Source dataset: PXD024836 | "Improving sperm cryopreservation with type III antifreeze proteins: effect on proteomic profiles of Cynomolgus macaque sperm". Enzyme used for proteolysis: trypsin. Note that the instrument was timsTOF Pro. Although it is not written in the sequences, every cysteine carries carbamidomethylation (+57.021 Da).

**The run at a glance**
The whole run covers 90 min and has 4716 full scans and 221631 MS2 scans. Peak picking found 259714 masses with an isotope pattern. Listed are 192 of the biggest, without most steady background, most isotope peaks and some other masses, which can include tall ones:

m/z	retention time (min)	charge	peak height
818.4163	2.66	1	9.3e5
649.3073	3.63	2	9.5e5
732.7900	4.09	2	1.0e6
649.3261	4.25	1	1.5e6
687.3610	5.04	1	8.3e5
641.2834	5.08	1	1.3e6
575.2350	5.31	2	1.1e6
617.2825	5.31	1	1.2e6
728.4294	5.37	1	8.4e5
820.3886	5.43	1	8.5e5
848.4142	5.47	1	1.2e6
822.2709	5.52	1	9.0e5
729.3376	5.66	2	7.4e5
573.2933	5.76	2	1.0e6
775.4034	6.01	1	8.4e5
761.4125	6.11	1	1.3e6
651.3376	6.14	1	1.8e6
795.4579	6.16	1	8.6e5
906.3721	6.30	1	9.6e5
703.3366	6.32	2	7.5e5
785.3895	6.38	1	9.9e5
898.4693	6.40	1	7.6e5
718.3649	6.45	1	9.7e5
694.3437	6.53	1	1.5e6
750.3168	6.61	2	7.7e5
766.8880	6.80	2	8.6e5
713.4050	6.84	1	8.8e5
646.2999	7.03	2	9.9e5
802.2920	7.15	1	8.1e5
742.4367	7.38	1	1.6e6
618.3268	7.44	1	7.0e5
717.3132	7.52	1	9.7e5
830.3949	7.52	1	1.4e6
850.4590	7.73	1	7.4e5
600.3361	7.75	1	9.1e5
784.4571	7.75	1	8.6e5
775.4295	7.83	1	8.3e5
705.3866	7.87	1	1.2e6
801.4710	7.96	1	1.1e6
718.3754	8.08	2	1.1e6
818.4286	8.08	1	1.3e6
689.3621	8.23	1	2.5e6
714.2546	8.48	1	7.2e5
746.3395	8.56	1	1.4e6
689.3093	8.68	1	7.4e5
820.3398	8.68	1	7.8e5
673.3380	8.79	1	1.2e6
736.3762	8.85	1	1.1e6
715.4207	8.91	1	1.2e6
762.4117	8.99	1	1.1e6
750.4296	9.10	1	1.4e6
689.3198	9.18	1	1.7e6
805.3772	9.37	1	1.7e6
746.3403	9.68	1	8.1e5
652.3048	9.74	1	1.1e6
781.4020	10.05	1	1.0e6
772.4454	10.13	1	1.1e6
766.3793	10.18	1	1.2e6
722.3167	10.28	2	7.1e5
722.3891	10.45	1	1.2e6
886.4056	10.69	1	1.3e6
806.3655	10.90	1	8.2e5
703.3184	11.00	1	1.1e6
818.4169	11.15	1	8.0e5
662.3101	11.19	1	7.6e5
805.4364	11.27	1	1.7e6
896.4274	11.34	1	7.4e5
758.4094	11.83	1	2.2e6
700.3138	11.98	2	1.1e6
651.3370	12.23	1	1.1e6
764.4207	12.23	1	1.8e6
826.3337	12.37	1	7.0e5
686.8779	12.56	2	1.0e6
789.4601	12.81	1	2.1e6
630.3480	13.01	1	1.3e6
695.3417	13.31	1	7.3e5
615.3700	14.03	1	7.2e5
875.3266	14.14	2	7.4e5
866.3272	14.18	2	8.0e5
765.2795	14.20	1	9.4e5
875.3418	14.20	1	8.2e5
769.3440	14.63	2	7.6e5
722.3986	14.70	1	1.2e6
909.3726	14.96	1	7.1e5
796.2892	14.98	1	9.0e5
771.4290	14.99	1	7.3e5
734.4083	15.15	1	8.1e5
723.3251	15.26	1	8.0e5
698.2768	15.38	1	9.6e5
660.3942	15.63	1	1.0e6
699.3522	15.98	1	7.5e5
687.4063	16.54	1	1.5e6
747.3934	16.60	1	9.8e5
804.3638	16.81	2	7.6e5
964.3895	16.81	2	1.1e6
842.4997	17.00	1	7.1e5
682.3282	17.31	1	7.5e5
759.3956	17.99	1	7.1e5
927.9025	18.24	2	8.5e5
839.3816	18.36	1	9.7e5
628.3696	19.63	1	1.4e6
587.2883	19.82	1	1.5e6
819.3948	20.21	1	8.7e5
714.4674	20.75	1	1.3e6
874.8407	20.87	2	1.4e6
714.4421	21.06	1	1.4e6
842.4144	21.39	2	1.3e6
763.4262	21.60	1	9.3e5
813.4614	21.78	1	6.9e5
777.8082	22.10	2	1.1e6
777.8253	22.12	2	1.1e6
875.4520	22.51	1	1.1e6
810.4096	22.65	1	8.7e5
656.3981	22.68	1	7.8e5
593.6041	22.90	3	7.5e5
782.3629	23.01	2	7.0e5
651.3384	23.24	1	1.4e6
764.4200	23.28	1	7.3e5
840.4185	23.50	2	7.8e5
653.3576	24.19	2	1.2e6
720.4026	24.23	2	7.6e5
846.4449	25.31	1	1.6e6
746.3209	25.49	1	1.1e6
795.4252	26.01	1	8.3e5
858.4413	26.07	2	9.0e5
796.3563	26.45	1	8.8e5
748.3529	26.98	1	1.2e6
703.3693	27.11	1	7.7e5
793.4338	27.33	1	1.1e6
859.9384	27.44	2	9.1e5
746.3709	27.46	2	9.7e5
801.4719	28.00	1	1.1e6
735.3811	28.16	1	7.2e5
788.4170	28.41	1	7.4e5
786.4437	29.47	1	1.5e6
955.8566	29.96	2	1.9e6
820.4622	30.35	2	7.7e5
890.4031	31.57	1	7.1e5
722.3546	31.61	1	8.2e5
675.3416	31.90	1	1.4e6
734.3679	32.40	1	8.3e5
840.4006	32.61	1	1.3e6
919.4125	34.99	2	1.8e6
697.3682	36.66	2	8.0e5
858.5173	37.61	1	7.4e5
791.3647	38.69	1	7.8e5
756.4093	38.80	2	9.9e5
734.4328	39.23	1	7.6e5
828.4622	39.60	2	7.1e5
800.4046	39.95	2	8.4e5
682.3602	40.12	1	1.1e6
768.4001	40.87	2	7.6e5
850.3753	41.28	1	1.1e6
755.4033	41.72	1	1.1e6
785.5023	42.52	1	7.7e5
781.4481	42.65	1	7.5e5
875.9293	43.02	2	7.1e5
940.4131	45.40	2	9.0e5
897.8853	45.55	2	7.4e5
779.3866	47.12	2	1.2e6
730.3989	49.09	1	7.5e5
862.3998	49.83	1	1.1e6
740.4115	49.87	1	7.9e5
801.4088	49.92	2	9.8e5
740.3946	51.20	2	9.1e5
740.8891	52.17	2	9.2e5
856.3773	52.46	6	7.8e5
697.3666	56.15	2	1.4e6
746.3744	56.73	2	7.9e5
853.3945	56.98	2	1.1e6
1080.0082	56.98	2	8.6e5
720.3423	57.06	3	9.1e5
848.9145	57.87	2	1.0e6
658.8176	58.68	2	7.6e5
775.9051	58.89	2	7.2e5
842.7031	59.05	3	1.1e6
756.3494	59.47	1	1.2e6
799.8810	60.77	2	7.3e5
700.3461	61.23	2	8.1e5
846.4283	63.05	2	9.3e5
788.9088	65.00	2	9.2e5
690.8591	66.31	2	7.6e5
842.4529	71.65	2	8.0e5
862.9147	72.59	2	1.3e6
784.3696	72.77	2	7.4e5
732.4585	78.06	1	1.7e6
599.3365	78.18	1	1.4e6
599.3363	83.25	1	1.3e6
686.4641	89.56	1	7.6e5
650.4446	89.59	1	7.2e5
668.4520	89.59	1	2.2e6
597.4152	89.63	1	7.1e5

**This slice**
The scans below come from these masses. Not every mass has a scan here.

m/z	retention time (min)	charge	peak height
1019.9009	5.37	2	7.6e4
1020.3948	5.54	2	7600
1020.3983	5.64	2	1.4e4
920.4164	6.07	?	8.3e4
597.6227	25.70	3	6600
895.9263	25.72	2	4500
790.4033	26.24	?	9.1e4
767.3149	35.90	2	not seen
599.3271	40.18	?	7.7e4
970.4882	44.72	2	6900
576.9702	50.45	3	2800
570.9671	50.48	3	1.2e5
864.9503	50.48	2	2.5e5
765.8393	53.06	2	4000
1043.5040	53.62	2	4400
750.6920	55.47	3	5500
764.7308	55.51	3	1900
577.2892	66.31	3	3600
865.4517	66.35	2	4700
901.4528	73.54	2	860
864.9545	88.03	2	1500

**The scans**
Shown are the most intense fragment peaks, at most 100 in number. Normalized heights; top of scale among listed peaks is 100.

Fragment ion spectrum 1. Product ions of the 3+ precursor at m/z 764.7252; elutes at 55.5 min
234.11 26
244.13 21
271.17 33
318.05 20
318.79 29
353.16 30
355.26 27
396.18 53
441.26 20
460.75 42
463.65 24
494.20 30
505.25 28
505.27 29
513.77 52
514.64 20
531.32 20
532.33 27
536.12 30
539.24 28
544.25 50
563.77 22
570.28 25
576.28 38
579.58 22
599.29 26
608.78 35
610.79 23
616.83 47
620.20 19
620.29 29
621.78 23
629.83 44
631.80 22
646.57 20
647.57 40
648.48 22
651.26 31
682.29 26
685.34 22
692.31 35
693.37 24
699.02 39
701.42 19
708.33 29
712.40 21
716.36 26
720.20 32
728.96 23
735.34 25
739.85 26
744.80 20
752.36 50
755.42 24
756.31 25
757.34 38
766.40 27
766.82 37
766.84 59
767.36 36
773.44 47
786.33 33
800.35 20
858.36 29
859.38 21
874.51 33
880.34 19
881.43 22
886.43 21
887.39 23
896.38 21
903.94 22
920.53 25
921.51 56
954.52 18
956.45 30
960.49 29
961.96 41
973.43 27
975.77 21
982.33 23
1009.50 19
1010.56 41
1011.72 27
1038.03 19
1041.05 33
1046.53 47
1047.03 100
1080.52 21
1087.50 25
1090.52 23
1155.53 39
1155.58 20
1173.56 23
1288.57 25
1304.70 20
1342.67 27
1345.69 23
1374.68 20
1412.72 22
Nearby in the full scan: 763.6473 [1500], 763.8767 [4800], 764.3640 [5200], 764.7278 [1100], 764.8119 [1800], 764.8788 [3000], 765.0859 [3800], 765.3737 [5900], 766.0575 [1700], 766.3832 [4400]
Proposed sequence: LSTALEHQEYISFLEDLKR
Confidence in the match: 0.55
Ions assigned: y7^2+ = 460.75 | b9^2+ = 505.25 | y4 = 531.32 | y6 = 773.44 | b15^2+ = 881.43 | y14^2+ = 903.94 | y7 = 920.53 | y15^2+ = 960.49 | b9 = 1009.50 | y17-17^2+ = 1038.03 | y17^2+ = 1046.53 | y17^2+ 13C = 1047.03 | b10-17 = 1155.53 | y11 = 1412.72

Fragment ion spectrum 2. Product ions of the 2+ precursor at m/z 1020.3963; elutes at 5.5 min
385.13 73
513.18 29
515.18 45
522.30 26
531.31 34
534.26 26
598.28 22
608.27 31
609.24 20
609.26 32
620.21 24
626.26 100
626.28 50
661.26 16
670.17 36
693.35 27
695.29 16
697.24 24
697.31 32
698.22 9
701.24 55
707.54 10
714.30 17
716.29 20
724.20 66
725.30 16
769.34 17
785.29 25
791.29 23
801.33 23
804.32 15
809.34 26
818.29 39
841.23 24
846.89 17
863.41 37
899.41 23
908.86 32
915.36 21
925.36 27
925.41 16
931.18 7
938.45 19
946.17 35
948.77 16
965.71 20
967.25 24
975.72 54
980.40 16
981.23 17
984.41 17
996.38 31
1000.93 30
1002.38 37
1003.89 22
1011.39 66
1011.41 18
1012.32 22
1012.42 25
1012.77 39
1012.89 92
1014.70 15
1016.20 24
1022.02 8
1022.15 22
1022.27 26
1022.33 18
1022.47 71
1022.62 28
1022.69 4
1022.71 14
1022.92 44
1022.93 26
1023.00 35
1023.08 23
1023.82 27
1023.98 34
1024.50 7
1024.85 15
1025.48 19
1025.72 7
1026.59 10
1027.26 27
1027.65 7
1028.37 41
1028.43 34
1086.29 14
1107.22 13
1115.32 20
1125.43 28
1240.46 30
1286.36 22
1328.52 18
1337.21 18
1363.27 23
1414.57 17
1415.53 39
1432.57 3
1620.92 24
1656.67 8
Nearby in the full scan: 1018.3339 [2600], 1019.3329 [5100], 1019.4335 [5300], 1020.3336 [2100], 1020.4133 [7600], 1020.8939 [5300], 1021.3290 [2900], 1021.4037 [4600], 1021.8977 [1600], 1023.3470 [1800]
Proposed sequence: SHCQLSSDNSN[Deamidated]SNCVSDK
Confidence in the match: 0.65
Could also be: SHCQLSSDNSNSN[Deamidated]CVSDK 0.05
Positional isomers that this scan does not fully resolve.
Ions assigned for the first candidate: b3 = 385.13 | y5 = 608.27 | b5-17 = 609.24 | b5 = 626.28 | b6-18 = 695.29 | y7 = 809.34 | b8 = 915.36 | b9-18 = 1011.39 | y9 = 1011.41 | y10 = 1125.43 | y11 = 1240.46 | b13-17 = 1415.53

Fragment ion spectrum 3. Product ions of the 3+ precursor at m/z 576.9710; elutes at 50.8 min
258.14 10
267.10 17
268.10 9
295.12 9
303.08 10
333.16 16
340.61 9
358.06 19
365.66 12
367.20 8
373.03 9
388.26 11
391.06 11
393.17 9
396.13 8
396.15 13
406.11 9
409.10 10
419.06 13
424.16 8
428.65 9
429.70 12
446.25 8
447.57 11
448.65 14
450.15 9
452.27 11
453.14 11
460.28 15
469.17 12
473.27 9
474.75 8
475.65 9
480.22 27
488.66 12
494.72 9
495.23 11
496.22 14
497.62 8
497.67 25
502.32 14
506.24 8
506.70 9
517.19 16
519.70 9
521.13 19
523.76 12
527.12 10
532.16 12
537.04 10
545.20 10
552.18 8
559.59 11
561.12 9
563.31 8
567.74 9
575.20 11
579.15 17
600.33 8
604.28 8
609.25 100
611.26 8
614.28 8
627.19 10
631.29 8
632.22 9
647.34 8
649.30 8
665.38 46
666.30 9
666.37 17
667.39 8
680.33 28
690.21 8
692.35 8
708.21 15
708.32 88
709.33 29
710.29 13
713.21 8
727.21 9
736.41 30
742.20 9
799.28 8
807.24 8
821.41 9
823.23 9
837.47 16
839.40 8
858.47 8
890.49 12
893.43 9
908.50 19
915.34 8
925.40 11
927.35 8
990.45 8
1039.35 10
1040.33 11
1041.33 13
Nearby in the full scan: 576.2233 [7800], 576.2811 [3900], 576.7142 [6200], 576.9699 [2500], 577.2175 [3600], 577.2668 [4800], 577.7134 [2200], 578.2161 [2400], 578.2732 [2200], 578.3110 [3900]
Proposed sequence: NVHEEVIATAYEIIK
Confidence in the match: 0.99
Ions assigned: b3-18 = 333.16 | internal-HEE = 396.15 | y8-17^2+ = 446.25 | b4 = 480.22 | y4 = 502.32 | b10-18^2+ = 523.76 | b5 = 609.25 | y5 = 665.38 | a6 = 680.33 | b6 = 708.32 | y6 = 736.41 | b7 = 821.41 | y7 = 837.47 | y8-18 = 890.49 | y8 = 908.50

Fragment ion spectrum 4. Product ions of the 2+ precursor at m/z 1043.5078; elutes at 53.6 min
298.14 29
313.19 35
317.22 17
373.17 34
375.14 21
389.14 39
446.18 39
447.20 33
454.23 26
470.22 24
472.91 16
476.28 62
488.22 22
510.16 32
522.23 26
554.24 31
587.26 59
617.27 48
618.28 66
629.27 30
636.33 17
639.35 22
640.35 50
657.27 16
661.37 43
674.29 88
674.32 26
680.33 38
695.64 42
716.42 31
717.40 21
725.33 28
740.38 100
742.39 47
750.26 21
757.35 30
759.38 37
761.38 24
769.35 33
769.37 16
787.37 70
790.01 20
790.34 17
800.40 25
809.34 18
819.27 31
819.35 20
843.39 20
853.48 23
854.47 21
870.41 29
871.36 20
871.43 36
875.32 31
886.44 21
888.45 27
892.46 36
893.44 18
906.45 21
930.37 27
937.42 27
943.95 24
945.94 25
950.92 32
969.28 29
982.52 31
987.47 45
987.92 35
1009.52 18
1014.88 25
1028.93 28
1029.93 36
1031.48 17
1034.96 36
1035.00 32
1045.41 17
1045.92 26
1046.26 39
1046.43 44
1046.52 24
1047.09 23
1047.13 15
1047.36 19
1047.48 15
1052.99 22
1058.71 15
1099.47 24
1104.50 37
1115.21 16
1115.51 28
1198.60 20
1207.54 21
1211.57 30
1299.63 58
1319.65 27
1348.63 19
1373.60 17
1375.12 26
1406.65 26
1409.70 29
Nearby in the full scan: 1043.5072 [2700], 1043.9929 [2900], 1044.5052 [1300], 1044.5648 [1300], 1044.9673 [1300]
Proposed sequence: LSDTAEGITSEQ[Deamidated]ITYTLSR
Confidence in the match: 0.80
Ions assigned: b3-18 = 298.14 | b5-18 = 470.22 | y4 = 476.28 | b6 = 617.27 | y5 = 639.35 | b7 = 674.29 | y6 = 740.38 | b8-18 = 769.37 | b8 = 787.37 | y7 = 853.48 | b9-18 = 870.41 | b9 = 888.45 | y8 = 982.52 | prec-17^2+ = 1035.00 | b11 = 1104.50 | y10 = 1198.60 | y11 = 1299.63

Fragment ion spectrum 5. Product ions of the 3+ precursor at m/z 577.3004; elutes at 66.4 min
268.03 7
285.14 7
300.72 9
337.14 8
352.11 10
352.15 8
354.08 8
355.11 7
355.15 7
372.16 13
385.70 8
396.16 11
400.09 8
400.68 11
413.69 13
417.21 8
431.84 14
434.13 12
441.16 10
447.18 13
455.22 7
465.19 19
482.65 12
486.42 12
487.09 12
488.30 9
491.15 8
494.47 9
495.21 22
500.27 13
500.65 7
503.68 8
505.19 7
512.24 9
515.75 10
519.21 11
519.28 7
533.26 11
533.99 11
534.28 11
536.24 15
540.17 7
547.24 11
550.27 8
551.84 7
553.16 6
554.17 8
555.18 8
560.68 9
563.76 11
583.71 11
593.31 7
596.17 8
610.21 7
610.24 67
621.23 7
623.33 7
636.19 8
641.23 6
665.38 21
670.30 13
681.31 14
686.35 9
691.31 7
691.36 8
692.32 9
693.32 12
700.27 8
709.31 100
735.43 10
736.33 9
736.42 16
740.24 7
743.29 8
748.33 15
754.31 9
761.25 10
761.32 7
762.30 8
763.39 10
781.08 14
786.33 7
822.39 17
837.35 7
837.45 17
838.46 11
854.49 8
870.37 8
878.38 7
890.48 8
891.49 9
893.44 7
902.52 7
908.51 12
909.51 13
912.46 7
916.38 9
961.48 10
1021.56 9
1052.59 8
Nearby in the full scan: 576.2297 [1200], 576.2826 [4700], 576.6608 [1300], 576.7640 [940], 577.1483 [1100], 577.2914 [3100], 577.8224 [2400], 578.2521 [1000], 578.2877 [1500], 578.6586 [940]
Compared with scan 3, the neutral mass is about 0.99 Da heavier. The peaks in common include that scan's y5, y6, y7 and y8. Shifted by that mass: scan 3's b5 to 610.24, b6 to 709.31, b7 to 822.39.
Proposed sequence: N[Deamidated]VHEEVIATAYEIIK
Confidence in the match: 0.80
Ions assigned: b3 = 352.15 | b6^2+ = 355.15 | internal-TAYE = 465.19 | internal-VHEE = 495.21 | b10^2+ = 533.26 | b5 = 610.24 | y5 = 665.38 | b12-18^2+ = 670.30 | b6 = 709.31 | y6 = 736.42 | b7 = 822.39 | y7 = 837.45 | y8-18 = 890.48 | y8-18 13C = 891.49 | b8 = 893.44 | y8 = 908.51 | y8 13C = 909.51 | y9 = 1021.56

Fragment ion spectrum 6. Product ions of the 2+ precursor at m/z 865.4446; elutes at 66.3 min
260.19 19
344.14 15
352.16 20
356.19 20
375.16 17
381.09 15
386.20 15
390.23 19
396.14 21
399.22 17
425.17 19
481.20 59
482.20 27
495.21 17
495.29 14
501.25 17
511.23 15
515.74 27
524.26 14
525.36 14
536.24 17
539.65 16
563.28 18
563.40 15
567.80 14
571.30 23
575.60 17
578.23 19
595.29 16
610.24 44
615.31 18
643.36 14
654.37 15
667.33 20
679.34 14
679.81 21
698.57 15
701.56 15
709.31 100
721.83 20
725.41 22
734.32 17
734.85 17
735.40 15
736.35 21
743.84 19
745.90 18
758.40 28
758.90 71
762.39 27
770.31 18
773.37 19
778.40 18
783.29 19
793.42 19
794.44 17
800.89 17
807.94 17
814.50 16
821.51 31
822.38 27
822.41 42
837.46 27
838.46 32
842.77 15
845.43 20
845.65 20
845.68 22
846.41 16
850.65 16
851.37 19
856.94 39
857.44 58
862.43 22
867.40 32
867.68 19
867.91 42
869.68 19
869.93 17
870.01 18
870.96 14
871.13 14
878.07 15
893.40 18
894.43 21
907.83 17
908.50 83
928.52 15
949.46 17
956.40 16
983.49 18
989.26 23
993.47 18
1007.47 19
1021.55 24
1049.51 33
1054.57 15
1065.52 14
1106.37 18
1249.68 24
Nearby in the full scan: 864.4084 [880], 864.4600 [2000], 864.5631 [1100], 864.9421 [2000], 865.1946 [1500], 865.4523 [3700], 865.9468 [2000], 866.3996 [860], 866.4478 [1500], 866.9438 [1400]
Compared with scan 3, this peptide measures about 0.98 Da heavier. Recurring here: that scan's y7 and y8. Moved by the same mass: scan 3's b4 to 481.20, b5 to 610.24, b6 to 709.31, b7 to 822.41.
Proposed sequence: N[Deamidated]VHEEVIATAYEIIK
Confidence in the match: 0.95
Ions assigned: b3 = 352.16 | b4 = 481.20 | internal-VHEE = 495.21 | b10-18^2+ = 524.26 | b5 = 610.24 | b6 = 709.31 | y13^2+ = 758.40 | y14^2+ = 807.94 | b7 = 822.41 | y7 = 837.46 | prec-17^2+ = 856.94 | prec-17^2+ 13C = 857.44 | y8 = 908.50 | b10 = 1065.52 | y11 = 1249.68

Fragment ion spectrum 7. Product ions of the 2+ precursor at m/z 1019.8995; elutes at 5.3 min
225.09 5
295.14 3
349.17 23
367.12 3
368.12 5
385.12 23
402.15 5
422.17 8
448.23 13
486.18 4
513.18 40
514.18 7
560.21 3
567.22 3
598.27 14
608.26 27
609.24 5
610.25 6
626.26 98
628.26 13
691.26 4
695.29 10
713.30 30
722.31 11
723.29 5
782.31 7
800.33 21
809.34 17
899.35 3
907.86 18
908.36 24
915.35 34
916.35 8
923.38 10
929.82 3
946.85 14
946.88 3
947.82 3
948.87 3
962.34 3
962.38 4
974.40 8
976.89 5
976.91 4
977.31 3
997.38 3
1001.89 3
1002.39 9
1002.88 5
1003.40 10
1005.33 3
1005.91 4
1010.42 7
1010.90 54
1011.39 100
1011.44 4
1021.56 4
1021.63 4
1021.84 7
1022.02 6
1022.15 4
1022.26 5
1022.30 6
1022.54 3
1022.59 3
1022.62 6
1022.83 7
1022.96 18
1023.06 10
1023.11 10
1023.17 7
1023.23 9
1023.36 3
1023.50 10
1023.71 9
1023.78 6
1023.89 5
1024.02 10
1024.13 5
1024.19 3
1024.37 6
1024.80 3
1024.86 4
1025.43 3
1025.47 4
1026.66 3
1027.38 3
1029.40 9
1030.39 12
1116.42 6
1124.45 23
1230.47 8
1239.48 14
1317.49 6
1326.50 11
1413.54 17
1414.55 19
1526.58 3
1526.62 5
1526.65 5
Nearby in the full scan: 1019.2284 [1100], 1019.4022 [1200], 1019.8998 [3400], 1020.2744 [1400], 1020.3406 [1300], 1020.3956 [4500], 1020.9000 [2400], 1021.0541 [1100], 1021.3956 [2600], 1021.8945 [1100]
Proposed sequence: SHCQLSSDNSNSNCVSDK
Confidence in the match: 0.99
Ions assigned: b2 = 225.09 | y3 = 349.17 | b3-18 = 367.12 | b3 = 385.12 | y4 = 448.23 | b4 = 513.18 | a5 = 598.27 | y5 = 608.26 | b5-17 = 609.24 | b5 = 626.26 | b6-18 = 695.29 | b6 = 713.30 | y6 = 722.31 | b7-18 = 782.31 | b7 = 800.33 | y7 = 809.34 | y16-17^2+ = 899.35 | y16^2+ = 907.86 | y16^2+ 13C = 908.36 | b8 = 915.35 | y8 = 923.38 | b17^2+ = 946.85 | y9 = 1010.42 | prec-18^2+ = 1010.90 | prec-17^2+ = 1011.39 | b9 = 1029.40 | b10 = 1116.42 | y10 = 1124.45 | b11 = 1230.47 | y11 = 1239.48 | b12 = 1317.49 | y12 = 1326.50 | y13 = 1413.54 | y13 13C = 1414.55 | y14 = 1526.65

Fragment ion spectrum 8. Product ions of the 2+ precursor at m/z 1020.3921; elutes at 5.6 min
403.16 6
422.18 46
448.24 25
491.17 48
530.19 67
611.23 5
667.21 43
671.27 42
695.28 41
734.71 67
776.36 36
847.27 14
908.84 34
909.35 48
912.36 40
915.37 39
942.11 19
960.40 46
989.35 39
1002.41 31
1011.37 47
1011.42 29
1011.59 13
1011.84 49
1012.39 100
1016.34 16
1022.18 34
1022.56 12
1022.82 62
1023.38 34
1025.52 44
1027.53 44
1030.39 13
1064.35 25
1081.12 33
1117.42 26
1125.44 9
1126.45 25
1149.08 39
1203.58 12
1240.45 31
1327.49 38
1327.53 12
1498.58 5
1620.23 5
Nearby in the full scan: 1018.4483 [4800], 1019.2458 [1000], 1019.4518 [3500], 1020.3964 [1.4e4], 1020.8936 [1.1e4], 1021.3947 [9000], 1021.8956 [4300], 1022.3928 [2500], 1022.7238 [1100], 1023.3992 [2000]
Relative to scan 7, this peptide measures about 0.99 Da heavier. Shared peaks include scan 7's b8 and y4. Moved by the same mass: that scan's b9 to 1030.39, b10 to 1117.42, y10 to 1125.44, y11 to 1240.45, y12 to 1327.49.
Proposed sequence: SHCQLSSDN[Deamidated]SNSNCVSDK
Confidence in the match: 0.70
Ions assigned: internal-SNSN = 403.16 | y4 = 448.24 | b6-18 = 695.28 | b8 = 915.37 | prec-18^2+ = 1011.42 | b9-18 = 1012.39 | b9 = 1030.39 | b10 = 1117.42 | y10 = 1125.44 | y11 = 1240.45 | y12 = 1327.49

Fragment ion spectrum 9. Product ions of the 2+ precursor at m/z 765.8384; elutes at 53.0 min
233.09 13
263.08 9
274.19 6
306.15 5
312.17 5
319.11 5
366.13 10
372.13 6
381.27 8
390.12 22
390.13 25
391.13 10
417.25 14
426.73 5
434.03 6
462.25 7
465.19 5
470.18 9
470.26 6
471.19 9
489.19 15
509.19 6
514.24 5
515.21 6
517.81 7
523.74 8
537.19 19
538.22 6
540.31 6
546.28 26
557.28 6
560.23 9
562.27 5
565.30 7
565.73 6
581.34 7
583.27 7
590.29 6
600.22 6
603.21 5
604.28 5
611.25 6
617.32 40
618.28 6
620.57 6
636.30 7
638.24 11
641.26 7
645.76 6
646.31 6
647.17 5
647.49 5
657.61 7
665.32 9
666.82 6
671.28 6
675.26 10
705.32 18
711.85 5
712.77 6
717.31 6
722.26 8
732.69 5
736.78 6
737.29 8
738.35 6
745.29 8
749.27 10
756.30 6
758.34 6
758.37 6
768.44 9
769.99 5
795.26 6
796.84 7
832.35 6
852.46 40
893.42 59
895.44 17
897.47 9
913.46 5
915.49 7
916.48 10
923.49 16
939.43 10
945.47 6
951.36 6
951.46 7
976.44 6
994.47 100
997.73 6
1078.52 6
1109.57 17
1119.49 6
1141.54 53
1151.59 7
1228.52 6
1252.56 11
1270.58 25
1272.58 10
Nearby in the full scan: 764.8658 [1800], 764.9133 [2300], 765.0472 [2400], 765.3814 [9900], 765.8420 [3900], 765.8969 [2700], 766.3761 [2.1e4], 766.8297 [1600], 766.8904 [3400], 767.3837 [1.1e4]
Proposed sequence: MEEFTEFAELER
Confidence in the match: 0.99
Ions assigned: a2 = 233.09 | b3 = 390.13 | y3 = 417.25 | b4 = 537.19 | y4 = 546.28 | y9-18^2+ = 562.27 | y5 = 617.32 | b5 = 638.24 | b6-18 = 749.27 | y7 = 893.42 | y8 = 994.47 | y9 = 1141.54 | y10-18 = 1252.56 | y10 = 1270.58

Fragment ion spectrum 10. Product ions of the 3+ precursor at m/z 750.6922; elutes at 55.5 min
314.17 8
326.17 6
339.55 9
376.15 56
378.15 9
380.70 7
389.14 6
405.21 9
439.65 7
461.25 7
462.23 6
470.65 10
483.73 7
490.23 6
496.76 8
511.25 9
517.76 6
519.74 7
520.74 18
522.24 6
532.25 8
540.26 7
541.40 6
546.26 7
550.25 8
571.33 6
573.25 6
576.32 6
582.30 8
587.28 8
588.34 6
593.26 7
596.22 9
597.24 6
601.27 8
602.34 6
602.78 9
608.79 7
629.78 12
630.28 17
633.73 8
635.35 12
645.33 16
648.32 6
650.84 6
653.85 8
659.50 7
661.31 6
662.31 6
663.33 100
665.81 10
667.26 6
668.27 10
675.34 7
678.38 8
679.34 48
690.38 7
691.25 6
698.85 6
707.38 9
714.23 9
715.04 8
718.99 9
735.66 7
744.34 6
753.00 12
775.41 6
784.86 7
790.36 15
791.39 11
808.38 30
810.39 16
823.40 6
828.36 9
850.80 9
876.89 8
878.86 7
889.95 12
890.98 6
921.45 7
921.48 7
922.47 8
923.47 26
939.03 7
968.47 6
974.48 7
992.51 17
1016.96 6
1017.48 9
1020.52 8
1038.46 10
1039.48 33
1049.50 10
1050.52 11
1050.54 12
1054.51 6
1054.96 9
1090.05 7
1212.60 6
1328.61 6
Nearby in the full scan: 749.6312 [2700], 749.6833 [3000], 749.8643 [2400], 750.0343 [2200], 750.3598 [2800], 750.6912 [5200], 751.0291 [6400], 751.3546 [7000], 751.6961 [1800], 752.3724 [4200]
Proposed sequence: HSLPDLPYDYGALEPHINAQ
Confidence in the match: 0.99
Ions assigned: internal-ALE = 314.17 | internal-LPD = 326.17 | internal-PYD = 376.15 | b7^2+ = 380.70 | internal-YGAL = 405.21 | y8^2+ = 461.25 | b8^2+ = 462.23 | y9^2+ = 496.76 | b9^2+ = 519.74 | b5-18 = 532.25 | b5 = 550.25 | y5 = 582.30 | b10^2+ = 601.27 | b11^2+ = 629.78 | b11^2+ 13C = 630.28 | a6 = 635.35 | b6-18 = 645.33 | y6-17 = 662.31 | b6 = 663.33 | internal-PYDYGA = 667.26 | y6 = 679.34 | y7-18 = 790.36 | y7 = 808.38 | y8 = 921.48 | b8 = 923.47 | y9-18 = 974.48 | y9 = 992.51 | b18^2+ = 1016.96 | b9 = 1038.46 | y11 = 1212.60

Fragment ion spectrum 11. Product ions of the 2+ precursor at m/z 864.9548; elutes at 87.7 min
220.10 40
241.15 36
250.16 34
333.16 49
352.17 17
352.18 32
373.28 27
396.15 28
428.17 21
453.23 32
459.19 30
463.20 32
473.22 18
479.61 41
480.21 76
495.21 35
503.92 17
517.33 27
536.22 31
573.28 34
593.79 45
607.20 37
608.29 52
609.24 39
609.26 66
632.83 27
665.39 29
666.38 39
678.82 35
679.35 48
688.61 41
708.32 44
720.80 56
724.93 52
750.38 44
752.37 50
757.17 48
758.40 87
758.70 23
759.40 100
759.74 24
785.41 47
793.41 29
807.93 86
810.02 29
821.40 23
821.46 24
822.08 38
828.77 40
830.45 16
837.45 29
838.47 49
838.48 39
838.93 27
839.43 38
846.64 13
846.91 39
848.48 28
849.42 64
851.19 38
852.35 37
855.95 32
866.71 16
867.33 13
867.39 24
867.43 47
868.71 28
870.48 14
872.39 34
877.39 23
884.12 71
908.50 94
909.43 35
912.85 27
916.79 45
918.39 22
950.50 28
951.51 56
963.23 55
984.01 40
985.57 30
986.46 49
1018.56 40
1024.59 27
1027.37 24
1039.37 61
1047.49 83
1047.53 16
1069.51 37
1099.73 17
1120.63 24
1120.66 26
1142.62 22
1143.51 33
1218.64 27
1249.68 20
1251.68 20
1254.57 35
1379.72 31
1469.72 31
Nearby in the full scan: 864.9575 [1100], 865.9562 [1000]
The same neutral mass as scan 3, at another charge, but 37 min later. Shared peaks include that scan's b5, b6, b7, y5, y7 and y8.
Proposed sequence: NVHEEVIATAYEIIK
Confidence in the match: 0.99
Ions assigned: b3-18 = 333.16 | y3 = 373.28 | b5 = 609.26 | y5 = 665.39 | b12^2+ = 678.82 | b6 = 708.32 | y13^2+ = 758.40 | y14^2+ = 807.93 | b7 = 821.40 | y7 = 837.45 | prec-18^2+ = 855.95 | y8 = 908.50 | b10-17 = 1047.49 | y10 = 1120.66 | y11 = 1249.68 | b13 = 1469.72

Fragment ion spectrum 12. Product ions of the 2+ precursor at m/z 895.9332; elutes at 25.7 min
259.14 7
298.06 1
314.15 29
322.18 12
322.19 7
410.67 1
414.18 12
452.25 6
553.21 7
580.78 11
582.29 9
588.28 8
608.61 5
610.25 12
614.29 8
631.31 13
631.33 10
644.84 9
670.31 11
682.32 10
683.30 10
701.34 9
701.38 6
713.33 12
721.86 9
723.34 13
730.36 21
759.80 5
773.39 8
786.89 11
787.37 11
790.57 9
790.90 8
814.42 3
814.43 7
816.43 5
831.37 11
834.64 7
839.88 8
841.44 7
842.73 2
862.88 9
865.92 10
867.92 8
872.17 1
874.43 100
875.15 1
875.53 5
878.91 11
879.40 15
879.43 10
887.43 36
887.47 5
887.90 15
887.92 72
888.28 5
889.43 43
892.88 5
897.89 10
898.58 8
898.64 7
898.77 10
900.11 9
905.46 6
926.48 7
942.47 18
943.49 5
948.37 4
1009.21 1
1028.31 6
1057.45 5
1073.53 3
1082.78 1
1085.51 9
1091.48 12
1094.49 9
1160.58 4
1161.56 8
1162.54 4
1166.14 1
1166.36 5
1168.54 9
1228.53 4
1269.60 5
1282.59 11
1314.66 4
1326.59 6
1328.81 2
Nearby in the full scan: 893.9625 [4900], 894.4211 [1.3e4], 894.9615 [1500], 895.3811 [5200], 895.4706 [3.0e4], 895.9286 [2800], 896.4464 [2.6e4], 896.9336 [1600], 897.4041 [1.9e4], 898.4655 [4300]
Proposed sequence: LNM[Oxidation]QKSMQNHAAVFR
Confidence in the match: 0.99
Ions assigned: y2 = 322.19 | y10^2+ = 580.78 | b5-17 = 614.29 | b5 = 631.33 | y11^2+ = 644.84 | b6-17 = 701.34 | y7 = 814.43 | b7-18 = 831.37 | prec-17^2+ = 887.43 | y8 = 942.47 | y9 = 1073.53 | b9 = 1091.48 | y10 = 1160.58 | b11-17 = 1282.59

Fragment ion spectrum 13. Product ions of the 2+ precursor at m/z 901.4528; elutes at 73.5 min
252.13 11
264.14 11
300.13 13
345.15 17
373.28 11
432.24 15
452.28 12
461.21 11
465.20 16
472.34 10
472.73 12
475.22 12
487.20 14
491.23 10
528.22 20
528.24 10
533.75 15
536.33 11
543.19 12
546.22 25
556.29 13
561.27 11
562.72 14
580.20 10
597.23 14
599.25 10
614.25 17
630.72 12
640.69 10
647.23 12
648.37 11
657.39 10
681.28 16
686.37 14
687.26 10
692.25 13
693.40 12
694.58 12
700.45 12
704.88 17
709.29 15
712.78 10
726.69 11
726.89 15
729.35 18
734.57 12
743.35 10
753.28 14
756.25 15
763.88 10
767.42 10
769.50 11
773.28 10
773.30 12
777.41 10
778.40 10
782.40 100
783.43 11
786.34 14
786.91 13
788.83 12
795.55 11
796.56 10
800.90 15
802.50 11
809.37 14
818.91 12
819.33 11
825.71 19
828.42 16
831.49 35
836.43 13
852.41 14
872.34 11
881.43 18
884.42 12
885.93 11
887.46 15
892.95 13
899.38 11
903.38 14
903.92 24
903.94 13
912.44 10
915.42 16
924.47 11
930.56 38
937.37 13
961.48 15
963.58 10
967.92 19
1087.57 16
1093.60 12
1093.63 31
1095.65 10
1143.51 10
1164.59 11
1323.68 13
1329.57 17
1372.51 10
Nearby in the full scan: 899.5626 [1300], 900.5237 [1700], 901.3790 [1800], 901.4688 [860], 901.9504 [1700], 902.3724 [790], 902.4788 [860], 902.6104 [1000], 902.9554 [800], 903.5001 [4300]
Proposed sequence: MVNSNYYVMDLVLIK
Confidence in the match: 0.90
Ions assigned: b3 = 345.15 | y3 = 373.28 | y4 = 472.34 | b5-18 = 528.22 | b5 = 546.22 | y6 = 700.45 | b6 = 709.29 | y7 = 831.49 | prec-17^2+ = 892.95 | y8 = 930.56 | y9 = 1093.63

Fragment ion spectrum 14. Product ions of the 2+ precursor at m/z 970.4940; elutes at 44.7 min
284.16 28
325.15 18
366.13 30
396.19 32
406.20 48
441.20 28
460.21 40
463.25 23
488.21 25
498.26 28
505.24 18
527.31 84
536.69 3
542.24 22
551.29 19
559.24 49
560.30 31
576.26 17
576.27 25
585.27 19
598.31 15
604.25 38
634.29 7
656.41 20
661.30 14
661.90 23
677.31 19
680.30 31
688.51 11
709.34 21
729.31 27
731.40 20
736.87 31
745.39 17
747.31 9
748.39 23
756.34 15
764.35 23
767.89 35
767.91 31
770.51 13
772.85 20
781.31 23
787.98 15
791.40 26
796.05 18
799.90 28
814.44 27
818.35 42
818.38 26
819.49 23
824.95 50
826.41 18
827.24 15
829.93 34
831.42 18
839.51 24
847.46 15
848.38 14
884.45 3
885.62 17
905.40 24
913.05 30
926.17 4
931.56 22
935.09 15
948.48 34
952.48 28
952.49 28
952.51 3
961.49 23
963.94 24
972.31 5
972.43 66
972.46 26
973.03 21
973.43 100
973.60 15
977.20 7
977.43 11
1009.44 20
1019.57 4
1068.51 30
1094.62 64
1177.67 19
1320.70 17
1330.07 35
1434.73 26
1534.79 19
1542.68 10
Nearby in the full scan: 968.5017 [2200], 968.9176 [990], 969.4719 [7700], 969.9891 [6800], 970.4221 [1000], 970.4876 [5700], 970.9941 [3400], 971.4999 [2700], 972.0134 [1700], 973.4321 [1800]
Proposed sequence: unidentified

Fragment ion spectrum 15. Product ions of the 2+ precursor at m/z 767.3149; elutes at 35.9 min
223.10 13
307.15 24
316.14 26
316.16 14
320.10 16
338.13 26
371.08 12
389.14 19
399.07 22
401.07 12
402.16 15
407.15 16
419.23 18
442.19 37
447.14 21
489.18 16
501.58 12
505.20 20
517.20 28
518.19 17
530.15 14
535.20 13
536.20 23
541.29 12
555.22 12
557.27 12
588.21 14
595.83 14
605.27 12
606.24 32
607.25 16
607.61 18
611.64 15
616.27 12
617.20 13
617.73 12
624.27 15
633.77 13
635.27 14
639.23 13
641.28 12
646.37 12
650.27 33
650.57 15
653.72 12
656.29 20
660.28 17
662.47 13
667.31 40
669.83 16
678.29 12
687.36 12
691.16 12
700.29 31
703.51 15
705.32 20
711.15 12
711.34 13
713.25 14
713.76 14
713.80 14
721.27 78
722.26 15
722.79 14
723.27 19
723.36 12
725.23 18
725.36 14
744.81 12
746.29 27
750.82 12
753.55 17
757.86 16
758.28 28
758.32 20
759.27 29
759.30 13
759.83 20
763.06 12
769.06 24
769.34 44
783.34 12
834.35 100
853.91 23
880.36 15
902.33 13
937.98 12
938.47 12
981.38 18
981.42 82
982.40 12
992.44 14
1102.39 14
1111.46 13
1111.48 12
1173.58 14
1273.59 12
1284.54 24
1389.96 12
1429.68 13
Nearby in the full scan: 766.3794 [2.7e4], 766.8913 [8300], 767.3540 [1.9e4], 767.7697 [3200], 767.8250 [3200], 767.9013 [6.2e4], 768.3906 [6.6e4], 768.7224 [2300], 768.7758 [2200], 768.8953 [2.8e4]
Proposed sequence: SYSSQFLDTYDAH
Confidence in the match: 0.99
Ions assigned: a2 = 223.10 | b3 = 338.13 | b4-18 = 407.15 | y4 = 505.20 | b5-18 = 535.20 | b5-17 = 536.20 | y5 = 606.24 | y11-17^2+ = 633.77 | b6 = 700.29 | y6 = 721.27 | prec-18^2+ = 758.32 | y7 = 834.35 | y8 = 981.42

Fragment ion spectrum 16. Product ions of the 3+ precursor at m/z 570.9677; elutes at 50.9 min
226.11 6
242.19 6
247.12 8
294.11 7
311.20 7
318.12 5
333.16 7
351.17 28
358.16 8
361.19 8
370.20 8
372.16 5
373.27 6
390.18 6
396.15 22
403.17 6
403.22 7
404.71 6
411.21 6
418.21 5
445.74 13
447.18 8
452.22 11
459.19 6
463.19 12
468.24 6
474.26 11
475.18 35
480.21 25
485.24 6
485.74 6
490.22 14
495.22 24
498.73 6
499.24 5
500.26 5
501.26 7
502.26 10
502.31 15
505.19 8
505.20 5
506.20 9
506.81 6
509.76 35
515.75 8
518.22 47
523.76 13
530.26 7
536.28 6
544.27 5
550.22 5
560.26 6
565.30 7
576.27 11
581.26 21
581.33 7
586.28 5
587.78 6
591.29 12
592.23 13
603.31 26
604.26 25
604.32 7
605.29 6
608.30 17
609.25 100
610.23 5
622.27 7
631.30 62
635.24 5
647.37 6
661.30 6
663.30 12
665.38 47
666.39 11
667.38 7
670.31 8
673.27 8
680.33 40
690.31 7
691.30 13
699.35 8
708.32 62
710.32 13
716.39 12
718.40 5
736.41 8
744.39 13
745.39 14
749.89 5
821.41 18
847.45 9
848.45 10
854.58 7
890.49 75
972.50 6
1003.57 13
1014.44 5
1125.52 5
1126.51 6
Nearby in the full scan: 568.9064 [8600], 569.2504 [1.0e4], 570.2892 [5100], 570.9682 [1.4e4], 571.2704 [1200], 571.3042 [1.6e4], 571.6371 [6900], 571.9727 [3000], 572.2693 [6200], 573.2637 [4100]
Compared with scan 3, the neutral mass is about 18.01 Da lighter. The peaks in common include scan 3's b4, b5, b6, b7, y4, y5 and y6. Moved by the same mass: that scan's y8 to 890.49.
Proposed sequence: NVHEEVIAT[Dehydrated]AYEIIK
Confidence in the match: 0.85
Ions assigned: b3-18 = 333.16 | b3 = 351.17 | y3 = 373.27 | internal-HEE = 396.15 | b7^2+ = 411.21 | y8^2+ = 445.74 | internal-T[Dehydrated]AYE = 447.18 | a4 = 452.22 | b4-17 = 463.19 | b4 = 480.21 | y4 = 502.31 | b10^2+ = 523.76 | prec-17^3+ = 565.30 | b5-17 = 592.23 | b11^2+ = 605.29 | b5 = 609.25 | y5-18 = 647.37 | b12-17^2+ = 661.30 | y5 = 665.38 | a6 = 680.33 | b6-18 = 690.31 | b6-17 = 691.30 | b6 = 708.32 | y6-18 = 718.40 | y6 = 736.41 | b7 = 821.41 | y8 = 890.49 | y9 = 1003.57

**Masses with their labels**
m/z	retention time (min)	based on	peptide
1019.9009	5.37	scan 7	SHCQLSSDNSNSNCVSDK
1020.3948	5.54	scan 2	SHCQLSSDNSN[Deamidated]SNCVSDK (uncertain)
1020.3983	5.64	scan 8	SHCQLSSDN[Deamidated]SNSNCVSDK (uncertain)
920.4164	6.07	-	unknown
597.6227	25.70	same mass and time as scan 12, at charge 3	LNM[Oxidation]QKSMQNHAAVFR
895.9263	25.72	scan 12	LNM[Oxidation]QKSMQNHAAVFR
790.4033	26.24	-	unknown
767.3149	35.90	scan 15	SYSSQFLDTYDAH
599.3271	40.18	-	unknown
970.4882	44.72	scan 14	unknown
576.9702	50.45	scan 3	NVHEEVIATAYEIIK
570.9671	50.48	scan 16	NVHEEVIAT[Dehydrated]AYEIIK
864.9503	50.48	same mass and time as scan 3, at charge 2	NVHEEVIATAYEIIK
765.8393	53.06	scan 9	MEEFTEFAELER
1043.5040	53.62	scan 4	LSDTAEGITSEQ[Deamidated]ITYTLSR (uncertain)
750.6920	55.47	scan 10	HSLPDLPYDYGALEPHINAQ
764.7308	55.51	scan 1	LSTALEHQEYISFLEDLKR (uncertain)
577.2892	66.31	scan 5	N[Deamidated]VHEEVIATAYEIIK (uncertain)
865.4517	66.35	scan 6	N[Deamidated]VHEEVIATAYEIIK
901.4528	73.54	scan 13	MVNSNYYVMDLVLIK
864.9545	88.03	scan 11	NVHEEVIATAYEIIK